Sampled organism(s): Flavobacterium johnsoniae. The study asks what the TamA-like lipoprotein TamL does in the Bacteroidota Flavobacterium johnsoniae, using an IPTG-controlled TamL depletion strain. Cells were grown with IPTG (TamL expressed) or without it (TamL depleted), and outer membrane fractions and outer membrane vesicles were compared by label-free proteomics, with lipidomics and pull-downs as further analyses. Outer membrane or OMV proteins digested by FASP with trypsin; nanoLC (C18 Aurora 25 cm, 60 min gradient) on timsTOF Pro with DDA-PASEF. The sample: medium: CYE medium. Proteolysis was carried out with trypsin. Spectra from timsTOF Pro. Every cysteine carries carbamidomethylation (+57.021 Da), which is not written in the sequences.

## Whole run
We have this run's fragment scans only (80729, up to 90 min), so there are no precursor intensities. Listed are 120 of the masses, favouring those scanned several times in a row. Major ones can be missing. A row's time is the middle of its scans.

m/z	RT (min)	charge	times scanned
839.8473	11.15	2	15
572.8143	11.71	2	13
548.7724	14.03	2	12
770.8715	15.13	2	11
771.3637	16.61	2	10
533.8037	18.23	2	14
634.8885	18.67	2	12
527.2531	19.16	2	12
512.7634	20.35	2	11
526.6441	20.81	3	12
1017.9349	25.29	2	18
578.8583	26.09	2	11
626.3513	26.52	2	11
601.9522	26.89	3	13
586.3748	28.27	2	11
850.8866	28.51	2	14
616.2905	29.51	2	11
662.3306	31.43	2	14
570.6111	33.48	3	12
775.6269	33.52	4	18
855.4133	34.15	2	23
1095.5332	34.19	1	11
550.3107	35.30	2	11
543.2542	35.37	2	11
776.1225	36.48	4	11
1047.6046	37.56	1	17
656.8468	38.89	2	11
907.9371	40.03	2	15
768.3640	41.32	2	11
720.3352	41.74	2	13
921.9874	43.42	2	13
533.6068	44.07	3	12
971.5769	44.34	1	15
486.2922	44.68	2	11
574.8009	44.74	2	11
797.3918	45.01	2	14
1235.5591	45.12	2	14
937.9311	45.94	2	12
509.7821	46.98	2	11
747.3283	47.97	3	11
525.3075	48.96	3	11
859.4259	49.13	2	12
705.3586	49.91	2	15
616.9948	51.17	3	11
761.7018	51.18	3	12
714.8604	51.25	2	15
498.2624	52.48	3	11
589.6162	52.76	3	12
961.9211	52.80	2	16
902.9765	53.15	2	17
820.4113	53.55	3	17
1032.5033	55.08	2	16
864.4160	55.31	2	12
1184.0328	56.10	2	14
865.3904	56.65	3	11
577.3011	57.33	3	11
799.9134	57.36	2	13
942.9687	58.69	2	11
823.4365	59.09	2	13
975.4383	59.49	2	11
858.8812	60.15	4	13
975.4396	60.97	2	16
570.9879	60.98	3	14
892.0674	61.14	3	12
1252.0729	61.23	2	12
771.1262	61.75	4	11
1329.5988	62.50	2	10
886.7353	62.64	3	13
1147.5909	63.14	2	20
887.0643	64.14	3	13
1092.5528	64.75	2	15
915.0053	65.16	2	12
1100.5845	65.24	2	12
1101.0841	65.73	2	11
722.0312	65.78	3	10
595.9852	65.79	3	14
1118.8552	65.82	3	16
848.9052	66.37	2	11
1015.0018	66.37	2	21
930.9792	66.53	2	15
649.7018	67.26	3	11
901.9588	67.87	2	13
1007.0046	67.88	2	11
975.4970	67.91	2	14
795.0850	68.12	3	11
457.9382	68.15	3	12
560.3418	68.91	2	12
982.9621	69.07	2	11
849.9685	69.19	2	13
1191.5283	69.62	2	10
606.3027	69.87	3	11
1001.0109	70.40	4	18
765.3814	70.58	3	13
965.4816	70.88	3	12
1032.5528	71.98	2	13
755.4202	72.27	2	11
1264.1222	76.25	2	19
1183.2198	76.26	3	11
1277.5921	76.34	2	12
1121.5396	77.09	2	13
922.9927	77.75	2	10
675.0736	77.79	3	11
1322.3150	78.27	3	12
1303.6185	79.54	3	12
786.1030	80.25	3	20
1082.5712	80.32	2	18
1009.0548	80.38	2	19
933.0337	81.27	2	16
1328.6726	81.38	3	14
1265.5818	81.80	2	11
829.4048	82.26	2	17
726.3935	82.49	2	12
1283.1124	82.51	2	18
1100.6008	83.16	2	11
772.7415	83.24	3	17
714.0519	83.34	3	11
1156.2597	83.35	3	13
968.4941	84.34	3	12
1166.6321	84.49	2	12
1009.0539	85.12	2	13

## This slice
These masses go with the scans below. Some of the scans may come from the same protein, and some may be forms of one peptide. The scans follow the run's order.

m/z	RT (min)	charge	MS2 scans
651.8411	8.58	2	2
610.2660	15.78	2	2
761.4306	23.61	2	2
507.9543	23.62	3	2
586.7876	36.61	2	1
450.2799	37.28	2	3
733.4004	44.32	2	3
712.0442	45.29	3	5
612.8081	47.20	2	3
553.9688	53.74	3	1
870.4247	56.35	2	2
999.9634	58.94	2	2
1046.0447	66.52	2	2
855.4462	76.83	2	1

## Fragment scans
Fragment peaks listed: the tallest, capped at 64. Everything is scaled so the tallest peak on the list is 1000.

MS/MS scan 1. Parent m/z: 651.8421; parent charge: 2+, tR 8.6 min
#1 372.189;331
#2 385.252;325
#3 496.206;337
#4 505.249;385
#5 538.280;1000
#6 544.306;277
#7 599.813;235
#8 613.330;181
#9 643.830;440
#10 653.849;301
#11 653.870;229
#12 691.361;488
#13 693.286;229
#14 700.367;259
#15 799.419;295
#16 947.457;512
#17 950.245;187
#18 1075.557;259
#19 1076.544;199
Ions assigned: y9 at 947.457, y10 +K at 1075.557, y10++ at 538.280, b6 at 613.330, b7 +S at 700.367, b8 +V at 799.419, y7-H2O++ at 372.189, b10-H2O++ at 505.249
ID: NIKGEASVNNTR 0.90

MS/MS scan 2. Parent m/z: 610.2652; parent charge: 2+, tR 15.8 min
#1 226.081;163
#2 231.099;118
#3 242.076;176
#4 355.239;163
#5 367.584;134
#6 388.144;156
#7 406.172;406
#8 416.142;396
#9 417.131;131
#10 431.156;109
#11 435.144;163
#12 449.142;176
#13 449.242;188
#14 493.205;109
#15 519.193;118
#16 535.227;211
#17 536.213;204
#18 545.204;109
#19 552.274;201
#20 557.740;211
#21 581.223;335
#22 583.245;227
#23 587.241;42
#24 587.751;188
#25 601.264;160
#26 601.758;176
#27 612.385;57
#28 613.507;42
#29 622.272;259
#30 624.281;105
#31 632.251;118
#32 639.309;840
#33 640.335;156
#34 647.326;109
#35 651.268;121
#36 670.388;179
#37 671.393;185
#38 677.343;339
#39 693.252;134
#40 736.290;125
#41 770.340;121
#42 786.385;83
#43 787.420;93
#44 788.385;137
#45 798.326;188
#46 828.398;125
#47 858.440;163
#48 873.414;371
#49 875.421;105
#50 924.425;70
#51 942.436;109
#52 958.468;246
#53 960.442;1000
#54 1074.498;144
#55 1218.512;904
Ions assigned: y4 at 552.274, y5 +S at 639.309, y6 +F at 786.385, y7 +S at 873.414, y8 +S at 960.442, b6 at 581.223, y5-NH3 at 622.272, y8-H2O at 942.436, b3-H2O at 242.076, b5-H2O at 416.142, prec-H2O++ at 601.264, prec-NH3++ at 601.758, internal QNY at 406.172, internal SQNY at 493.205
ID: DGSSSFSQNYK 0.99

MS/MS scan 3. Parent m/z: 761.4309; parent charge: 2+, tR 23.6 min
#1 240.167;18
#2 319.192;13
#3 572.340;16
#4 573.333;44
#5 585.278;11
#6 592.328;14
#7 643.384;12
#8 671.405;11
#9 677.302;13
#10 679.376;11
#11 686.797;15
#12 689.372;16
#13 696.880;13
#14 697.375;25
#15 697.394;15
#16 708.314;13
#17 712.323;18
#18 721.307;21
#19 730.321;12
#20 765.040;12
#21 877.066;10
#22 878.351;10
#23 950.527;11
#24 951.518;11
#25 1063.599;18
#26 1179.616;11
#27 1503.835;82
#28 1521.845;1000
Ions assigned: y3 +TAK at 319.192, y6 +SSV at 592.328, y10 at 950.527, y11 +I at 1063.599, y14++ +KSD at 697.375, b5 at 572.340, b2-NH3 at 240.167, b14-H2O++ at 679.376, prec at 1521.845
ID: KKSDITGSISSVTAK 0.90

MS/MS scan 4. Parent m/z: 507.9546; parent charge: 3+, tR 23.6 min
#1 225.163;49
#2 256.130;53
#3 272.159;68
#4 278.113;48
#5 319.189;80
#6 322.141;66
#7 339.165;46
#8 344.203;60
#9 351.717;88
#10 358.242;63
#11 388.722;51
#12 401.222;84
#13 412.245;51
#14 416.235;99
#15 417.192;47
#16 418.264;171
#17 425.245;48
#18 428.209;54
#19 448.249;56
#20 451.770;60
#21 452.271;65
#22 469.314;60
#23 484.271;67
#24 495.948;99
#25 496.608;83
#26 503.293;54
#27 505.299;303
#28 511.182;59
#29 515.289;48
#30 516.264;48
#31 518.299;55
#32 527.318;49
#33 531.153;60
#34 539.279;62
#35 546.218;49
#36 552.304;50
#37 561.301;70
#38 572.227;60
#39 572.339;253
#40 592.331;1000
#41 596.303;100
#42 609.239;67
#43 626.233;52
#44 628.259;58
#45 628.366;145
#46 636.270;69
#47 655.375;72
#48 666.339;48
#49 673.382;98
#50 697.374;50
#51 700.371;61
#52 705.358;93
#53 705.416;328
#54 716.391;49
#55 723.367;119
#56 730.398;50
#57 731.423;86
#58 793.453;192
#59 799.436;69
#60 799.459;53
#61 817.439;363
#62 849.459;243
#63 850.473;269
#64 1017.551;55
Same neutral mass as scan 3, in a different charge state and at about the same time. Shared peaks include that scan's b5, y6 and y14++.
Ions assigned: y4 at 418.264, y5 +S at 505.299, y6 +S at 592.331, y7 +I at 705.416, y9 +GS at 849.459, y9++ at 425.245, y14++ at 697.374, b5 at 572.339, b6 +T at 673.382, b7 +G at 730.398, b8 +S at 817.439, b10 +IS at 1017.551, y7-H2O++ at 344.203, y9-H2O++ at 416.235, b6-H2O at 655.375, b8-H2O at 799.436, internal ITG at 272.159
ID: KKSDITGSISSVTAK 0.99

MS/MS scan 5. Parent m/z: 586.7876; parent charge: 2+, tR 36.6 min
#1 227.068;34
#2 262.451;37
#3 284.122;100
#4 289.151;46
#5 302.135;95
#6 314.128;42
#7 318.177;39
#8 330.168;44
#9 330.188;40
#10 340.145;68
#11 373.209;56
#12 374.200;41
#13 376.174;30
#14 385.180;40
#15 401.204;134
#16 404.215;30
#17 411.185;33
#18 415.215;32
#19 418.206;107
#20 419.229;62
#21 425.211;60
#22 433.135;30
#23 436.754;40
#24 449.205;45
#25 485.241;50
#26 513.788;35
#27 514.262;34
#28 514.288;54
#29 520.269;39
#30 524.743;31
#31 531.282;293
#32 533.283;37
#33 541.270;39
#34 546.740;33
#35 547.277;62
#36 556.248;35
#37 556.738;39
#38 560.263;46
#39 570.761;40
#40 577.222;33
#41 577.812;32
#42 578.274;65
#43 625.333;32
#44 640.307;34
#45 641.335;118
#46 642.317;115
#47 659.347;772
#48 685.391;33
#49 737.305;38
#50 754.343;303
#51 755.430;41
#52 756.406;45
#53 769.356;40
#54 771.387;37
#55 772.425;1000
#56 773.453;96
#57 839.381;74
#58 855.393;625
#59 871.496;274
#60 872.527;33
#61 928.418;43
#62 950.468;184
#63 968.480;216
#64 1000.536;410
Ions assigned: y3 +SYR at 425.211, y5 +TN at 640.307, y6 +N at 754.343, y7 +T at 855.393, y8 +L at 968.480, b3 +GFL at 318.177, b4 +T at 419.229, y8-H2O at 950.468, prec-NH3++ at 578.274
ID: GFLTNTNSYR 0.99
Looks chimeric with: ATEVIQLENR/2 at m/z 586.82, with b3 at 302.135, b4 at 401.204, y3 at 418.206, b5 at 514.288, y5 at 659.347, b7 at 755.430, y6 at 772.425, y7 at 871.496, y8 at 1000.536

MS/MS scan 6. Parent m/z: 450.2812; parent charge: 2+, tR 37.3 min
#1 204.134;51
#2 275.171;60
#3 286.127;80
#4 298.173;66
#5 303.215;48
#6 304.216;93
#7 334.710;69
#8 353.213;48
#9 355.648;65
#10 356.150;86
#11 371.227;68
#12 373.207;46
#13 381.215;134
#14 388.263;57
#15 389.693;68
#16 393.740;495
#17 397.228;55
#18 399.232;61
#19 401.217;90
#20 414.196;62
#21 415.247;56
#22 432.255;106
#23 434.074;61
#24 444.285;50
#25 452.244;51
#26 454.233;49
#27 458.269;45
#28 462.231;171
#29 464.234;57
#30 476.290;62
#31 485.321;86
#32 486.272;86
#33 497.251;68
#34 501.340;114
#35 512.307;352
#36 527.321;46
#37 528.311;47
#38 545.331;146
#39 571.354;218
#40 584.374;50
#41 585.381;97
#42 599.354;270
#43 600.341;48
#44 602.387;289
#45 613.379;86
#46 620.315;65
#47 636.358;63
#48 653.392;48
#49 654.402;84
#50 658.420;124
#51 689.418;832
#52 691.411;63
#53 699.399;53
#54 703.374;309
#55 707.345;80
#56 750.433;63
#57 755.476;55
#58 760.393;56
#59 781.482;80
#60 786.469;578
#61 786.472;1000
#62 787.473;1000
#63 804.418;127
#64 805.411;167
Ions assigned: y2 +GK at 204.134, y3 +A at 275.171, y5 +LI at 501.340, y6 +T at 602.387, y7 +S at 689.418, y8 +P at 786.472, y8++ at 393.740, b3 +IPS at 298.173, b5 +TL at 512.307, y4-NH3 at 371.227, y6-H2O at 584.374, b4-H2O at 381.215, y8 iso1 at 787.473
ID: IPSTLIAGK 0.99

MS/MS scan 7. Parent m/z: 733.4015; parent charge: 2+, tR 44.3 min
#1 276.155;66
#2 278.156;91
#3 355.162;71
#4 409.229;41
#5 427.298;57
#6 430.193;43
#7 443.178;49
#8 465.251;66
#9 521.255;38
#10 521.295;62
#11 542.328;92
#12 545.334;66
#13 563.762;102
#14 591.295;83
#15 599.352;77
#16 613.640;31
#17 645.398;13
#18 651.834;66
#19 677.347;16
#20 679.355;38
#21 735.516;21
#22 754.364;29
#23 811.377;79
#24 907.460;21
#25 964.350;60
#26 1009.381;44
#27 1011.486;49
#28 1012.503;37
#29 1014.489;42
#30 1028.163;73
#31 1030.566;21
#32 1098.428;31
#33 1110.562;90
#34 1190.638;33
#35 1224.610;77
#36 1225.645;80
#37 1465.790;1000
Ions assigned: y2 +EK at 276.155, y5 +SLD at 591.295, y6 +Y at 754.364, y7 +G at 811.377, y9 +SL at 1011.486, y10 +V at 1110.562, y11 +N at 1224.610, b5 at 542.328, b11 at 1190.638, b12-NH3++ at 651.834, prec at 1465.790
ID: LKNVSLGYSLDEK 0.99

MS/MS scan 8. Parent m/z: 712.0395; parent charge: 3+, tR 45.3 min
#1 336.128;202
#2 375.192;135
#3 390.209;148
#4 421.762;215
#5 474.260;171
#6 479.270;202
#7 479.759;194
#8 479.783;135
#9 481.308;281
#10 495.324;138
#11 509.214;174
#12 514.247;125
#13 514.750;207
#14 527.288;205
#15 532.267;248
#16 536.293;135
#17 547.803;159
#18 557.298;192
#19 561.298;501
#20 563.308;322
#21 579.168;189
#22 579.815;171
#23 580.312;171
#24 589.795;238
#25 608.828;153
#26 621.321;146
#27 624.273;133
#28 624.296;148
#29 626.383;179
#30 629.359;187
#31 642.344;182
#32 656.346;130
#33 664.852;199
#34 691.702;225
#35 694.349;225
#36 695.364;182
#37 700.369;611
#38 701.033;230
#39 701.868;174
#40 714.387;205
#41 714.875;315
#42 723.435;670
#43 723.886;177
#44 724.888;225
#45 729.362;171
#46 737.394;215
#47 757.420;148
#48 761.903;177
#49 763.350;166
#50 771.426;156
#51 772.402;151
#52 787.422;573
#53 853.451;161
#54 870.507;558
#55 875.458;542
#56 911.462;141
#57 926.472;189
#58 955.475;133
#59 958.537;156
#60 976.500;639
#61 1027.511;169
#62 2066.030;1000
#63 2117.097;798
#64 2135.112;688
Ions assigned: y3 +NNK at 375.192, y4 +V at 474.260, y5 +S at 561.298, y8 +SVQ at 875.458, y9 +T at 976.500, y10++ +S at 532.267, b5 at 481.308, b7 +IE at 723.435, b8 +F at 870.507, b9++ +S at 479.270, b10++ +N at 536.293, b11++ +S at 579.815, b15++ at 787.422, y9-H2O++ at 479.759, y12-NH3++ at 624.296, b10-H2O++ at 527.288, b12-H2O++ at 621.321, b13-H2O++ at 664.852, b14-H2O++ at 714.387, b14-NH3++ at 714.875, b11++ iso1 at 580.312
ID: VGKPVIEFSNSTSVQSVNNK 0.99

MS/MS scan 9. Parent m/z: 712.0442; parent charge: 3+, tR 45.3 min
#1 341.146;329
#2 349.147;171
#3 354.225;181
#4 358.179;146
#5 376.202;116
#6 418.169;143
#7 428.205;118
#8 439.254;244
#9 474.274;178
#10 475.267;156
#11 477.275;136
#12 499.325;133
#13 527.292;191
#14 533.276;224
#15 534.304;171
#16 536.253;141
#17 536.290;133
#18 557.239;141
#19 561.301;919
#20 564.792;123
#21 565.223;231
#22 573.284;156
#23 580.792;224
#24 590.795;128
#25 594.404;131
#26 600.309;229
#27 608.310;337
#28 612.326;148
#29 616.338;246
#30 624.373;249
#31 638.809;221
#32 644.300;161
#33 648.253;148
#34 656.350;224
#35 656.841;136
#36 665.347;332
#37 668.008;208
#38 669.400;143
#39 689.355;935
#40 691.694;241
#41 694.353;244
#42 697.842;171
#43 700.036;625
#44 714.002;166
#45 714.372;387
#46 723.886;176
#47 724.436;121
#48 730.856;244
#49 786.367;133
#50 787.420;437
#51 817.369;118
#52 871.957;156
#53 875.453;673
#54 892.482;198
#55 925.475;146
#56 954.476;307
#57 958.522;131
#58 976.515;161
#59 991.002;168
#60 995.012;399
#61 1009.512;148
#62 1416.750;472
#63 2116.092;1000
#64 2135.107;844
The same precursor as scan 8 and at about the same time. Recurring here: that scan's b10++, b15++, y5, y8 and y9.
Ions assigned: y4 at 474.274, y5 +S at 561.301, y6 +Q at 689.355, y8 +SV at 875.453, y9 +T at 976.515, y17++ at 925.475, b6 at 594.404, b10++ at 536.290, b15++ at 787.420, y3-NH3 at 358.179, y11-NH3++ at 580.792, y13-NH3++ at 697.842, y19-NH3++ at 1009.512, b10-H2O++ at 527.292, b13-NH3++ at 665.347, b14-H2O++ at 714.372, b17-NH3++ at 871.957
ID: VGKPVIEFSNSTSVQSVNNK 0.90

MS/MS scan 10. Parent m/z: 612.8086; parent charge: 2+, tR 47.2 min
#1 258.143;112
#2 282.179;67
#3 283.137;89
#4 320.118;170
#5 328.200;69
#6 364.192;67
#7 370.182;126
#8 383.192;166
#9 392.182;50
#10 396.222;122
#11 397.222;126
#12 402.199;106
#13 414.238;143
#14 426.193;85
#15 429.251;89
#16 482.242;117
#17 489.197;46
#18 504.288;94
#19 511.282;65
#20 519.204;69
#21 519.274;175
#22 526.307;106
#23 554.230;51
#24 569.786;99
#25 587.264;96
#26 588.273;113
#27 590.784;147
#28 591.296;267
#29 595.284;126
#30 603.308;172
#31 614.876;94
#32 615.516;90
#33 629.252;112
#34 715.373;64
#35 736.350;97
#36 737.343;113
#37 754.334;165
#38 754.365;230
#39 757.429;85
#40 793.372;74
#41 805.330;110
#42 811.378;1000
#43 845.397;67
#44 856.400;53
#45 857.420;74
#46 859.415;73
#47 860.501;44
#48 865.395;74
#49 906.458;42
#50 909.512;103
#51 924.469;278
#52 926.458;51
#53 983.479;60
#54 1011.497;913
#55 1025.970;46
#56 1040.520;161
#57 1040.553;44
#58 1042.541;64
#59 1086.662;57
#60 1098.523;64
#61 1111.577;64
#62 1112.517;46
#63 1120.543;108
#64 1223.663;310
Relative to scan 7, this peptide measures about 241.19 Da lighter. The peaks in common include scan 7's y5, y6, y7 and y9.
Ions assigned: y5 at 591.296, y6 +Y at 754.365, y7 +G at 811.378, y8 +L at 924.469, y9 +S at 1011.497, b4 at 414.238, y2-H2O at 258.143, y6-H2O at 736.350, y6-NH3 at 737.343, y7-H2O at 793.372, y8-H2O at 906.458, b3-H2O at 283.137, b4-H2O at 396.222
ID: NVSLGYSLDEK 0.99

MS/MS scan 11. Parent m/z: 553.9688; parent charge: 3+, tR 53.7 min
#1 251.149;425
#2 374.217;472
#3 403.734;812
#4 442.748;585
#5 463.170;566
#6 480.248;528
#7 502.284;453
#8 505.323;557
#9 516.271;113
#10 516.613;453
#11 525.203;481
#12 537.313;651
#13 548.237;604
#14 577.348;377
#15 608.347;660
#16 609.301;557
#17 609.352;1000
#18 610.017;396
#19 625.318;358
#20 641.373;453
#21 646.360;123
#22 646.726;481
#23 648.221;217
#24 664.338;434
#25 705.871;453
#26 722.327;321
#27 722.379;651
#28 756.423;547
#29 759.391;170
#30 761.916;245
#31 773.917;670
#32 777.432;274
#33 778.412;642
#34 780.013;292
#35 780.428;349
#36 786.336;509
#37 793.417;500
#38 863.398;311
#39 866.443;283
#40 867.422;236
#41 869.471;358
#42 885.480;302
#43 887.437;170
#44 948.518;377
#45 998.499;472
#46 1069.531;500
Ions assigned: y4 at 537.313, y5 +A at 608.347, y8 +DQF at 998.499, y9 +A at 1069.531, y13++ at 773.917, y13+++ at 516.271, b2 +LH at 251.149, b7 at 777.432, y7-NH3 at 866.443
ID: LHLLNADQFAAYRK 0.99

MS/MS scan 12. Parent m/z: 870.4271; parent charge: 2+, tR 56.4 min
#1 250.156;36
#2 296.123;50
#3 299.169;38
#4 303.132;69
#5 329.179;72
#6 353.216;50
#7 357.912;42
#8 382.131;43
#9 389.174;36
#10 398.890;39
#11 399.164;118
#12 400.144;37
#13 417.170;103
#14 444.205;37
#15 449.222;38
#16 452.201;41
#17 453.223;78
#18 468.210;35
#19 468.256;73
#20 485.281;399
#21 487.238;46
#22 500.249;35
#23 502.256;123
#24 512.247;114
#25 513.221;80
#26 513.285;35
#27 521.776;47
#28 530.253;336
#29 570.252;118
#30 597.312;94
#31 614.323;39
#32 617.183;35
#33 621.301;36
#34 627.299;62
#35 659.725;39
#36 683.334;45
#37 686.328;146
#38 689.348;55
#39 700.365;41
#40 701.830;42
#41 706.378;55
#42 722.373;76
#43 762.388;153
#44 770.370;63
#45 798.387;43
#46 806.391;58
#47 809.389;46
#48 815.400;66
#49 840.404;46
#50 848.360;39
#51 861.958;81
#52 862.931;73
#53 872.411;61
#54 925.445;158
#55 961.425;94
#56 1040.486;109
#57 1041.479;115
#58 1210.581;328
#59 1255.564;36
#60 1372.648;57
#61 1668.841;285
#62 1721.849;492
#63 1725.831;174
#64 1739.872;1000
Ions assigned: y4 at 485.281, y7 +GGY at 762.388, y8 +Y at 925.445, y9 +D at 1040.486, y11 +GL at 1210.581, b3 +SNT at 303.132, b4 +N at 417.170, b5 +L at 530.253, b7 +GL at 700.365, b8 +D at 815.400, b12 at 1255.564, y4-NH3 at 468.256, b4-H2O at 399.164, b4-NH3 at 400.144, b5-H2O at 512.247, b5-NH3 at 513.221, b6-NH3 at 570.252, b7-NH3 at 683.334, b9-NH3 at 961.425, a4 at 389.174, internal TNL at 329.179
ID: SNTNLGLDYGGYPNVR 0.90

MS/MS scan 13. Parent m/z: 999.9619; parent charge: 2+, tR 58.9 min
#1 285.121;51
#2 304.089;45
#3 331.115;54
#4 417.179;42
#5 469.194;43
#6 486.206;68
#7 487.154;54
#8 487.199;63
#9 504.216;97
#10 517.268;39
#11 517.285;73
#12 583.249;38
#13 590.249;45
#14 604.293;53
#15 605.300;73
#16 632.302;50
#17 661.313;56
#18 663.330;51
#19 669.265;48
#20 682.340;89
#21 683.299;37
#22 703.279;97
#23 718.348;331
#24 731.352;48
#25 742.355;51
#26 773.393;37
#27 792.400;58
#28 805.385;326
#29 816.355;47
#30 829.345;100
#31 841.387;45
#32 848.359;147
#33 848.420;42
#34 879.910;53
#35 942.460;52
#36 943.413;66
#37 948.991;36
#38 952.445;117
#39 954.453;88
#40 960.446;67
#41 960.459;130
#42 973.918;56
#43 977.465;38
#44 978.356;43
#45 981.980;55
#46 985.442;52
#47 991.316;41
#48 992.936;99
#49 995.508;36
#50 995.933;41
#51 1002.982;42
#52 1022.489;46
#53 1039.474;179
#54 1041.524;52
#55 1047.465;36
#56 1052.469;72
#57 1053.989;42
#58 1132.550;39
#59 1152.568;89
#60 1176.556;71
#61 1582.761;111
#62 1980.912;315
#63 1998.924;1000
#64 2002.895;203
Ions assigned: y4 at 517.268, y7 +GGS at 718.348, y8 +S at 805.385, y9 +F at 952.445, y10 +S at 1039.474, y11 +L at 1152.568, y15 at 1582.761, y16++ +I at 848.420, y18++ +GM at 942.460, b4 at 417.179, b5 +S at 504.216, b9 at 960.446, b10 +S at 1047.465, y12-NH3++ at 632.302, y13-H2O++ at 682.340, b5-H2O at 486.206, b8-H2O at 829.345, b9-NH3 at 943.413, b11-H2O at 1176.556, prec at 1998.924
ID: DGMISNTQLSFSGGSENVR 0.99

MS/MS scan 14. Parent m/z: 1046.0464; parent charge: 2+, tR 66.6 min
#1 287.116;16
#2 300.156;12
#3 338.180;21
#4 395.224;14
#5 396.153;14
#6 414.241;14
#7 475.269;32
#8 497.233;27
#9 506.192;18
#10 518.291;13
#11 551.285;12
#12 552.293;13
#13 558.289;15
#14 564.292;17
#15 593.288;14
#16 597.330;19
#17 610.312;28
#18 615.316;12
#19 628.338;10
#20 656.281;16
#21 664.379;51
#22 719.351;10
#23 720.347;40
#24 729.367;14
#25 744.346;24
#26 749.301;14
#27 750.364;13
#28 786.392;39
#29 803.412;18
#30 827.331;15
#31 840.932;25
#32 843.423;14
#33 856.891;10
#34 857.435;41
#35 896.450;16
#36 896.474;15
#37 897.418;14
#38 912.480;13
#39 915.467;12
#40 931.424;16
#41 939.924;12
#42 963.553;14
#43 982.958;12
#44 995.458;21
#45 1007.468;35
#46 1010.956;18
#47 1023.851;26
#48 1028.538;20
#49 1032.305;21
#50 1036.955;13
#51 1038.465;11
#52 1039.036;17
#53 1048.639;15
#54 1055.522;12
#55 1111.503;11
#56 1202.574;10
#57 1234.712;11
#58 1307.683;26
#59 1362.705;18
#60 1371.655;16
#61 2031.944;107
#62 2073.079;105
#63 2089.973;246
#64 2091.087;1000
Ions assigned: y2 +YR at 338.180, y5 +AAA at 551.285, y6 +I at 664.379, y16 at 1362.705, y20++ at 896.474, b3 +EGI at 300.156, b6 +ISQ at 628.338, b7 +T at 729.367, b8 +G at 786.392, b9 +A at 857.435, y12-NH3++ at 552.293, b4-H2O at 395.224, b6-H2O at 610.312, b10-H2O at 896.450, b10-NH3 at 897.418, prec at 2091.087
ID: EGIISQTGAGGTGAAGVIAAAYR 0.90

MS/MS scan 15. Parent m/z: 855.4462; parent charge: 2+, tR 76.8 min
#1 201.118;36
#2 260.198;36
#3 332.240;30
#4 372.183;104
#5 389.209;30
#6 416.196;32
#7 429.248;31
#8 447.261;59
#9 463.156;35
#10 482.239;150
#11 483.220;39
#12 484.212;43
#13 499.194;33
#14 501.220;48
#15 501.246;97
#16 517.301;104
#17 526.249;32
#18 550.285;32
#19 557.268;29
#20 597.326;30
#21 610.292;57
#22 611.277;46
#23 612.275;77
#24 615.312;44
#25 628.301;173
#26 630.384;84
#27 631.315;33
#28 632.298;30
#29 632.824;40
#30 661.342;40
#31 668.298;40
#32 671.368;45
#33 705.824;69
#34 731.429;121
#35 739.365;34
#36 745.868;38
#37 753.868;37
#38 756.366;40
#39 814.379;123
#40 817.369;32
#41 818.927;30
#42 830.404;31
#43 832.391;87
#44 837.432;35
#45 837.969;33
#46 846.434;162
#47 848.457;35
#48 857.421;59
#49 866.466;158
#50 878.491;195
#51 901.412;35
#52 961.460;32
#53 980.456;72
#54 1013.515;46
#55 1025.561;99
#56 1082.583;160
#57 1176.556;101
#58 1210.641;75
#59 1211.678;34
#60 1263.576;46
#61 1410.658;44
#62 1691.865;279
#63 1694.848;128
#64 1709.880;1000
Ions assigned: y2 +LK at 260.198, y5 +ADA at 517.301, y6 +L at 630.384, y7 +T at 731.429, y8 +F at 878.491, y9 +F at 1025.561, y10 +G at 1082.583, y11 +Q at 1210.641, b4 at 372.183, b6 +QQ at 628.301, b8 +GF at 832.391, y12-NH3++ at 661.342, b5-H2O at 482.239, b5-NH3 at 483.220, b6-H2O at 610.292, b6-NH3 at 611.277, b7-NH3 at 668.298, b8-H2O at 814.379, b9-H2O at 961.460, b11-NH3 at 1176.556, prec-H2O++ at 846.434, prec at 1709.880
ID: LGNSQQGFFTLADALK 0.99

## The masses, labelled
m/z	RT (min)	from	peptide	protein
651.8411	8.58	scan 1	NIKGEASVNNTR	SusC-like TonB-dependent receptor (A5FC74)
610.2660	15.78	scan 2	DGSSSFSQNYK	SusC-like TonB-dependent receptor (A5FC74)
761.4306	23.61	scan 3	KKSDITGSISSVTAK	SusC-like TonB-dependent receptor (A5FC74)
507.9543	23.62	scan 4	KKSDITGSISSVTAK	SusC-like TonB-dependent receptor (A5FC74)
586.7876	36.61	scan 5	GFLTNTNSYR	SusC-like TonB-dependent receptor (A5FC74)
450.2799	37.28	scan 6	IPSTLIAGK	SusC-like TonB-dependent receptor (A5FC74)
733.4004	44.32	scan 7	LKNVSLGYSLDEK	SusC-like TonB-dependent receptor (A5FC74)
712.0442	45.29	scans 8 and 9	VGKPVIEFSNSTSVQSVNNK	SusC-like TonB-dependent receptor (A5FC74)
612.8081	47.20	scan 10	NVSLGYSLDEK	SusC-like TonB-dependent receptor (A5FC74)
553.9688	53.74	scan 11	LHLLNADQFAAYRK	SusC-like TonB-dependent receptor (A5FC74)
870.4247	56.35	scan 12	SNTNLGLDYGGYPNVR	SusC-like TonB-dependent receptor (A5FC74)
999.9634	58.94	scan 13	DGMISNTQLSFSGGSENVR	SusC-like TonB-dependent receptor (A5FC74)
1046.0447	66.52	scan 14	EGIISQTGAGGTGAAGVIAAAYR	SusC-like TonB-dependent receptor (A5FC74)
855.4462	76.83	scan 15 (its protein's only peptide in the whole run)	LGNSQQGFFTLADALK	Phosphoglycerol transferase MdoB (A0A1M5JMP2) (rests on one peptide)

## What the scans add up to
- Scans 1, 2, 3, 4, 5, 6, 7, 8, 9, 10, 11, 12, 13 and 14: 12 peptides of SusC-like TonB-dependent receptor (Fjoh_4194, A5FC74). These scans cover residues 121-135, 237-270, 291-309, 359-381, 457-477, 521-530, 574-584, 921-933 and 975-990 of its 1000 residues.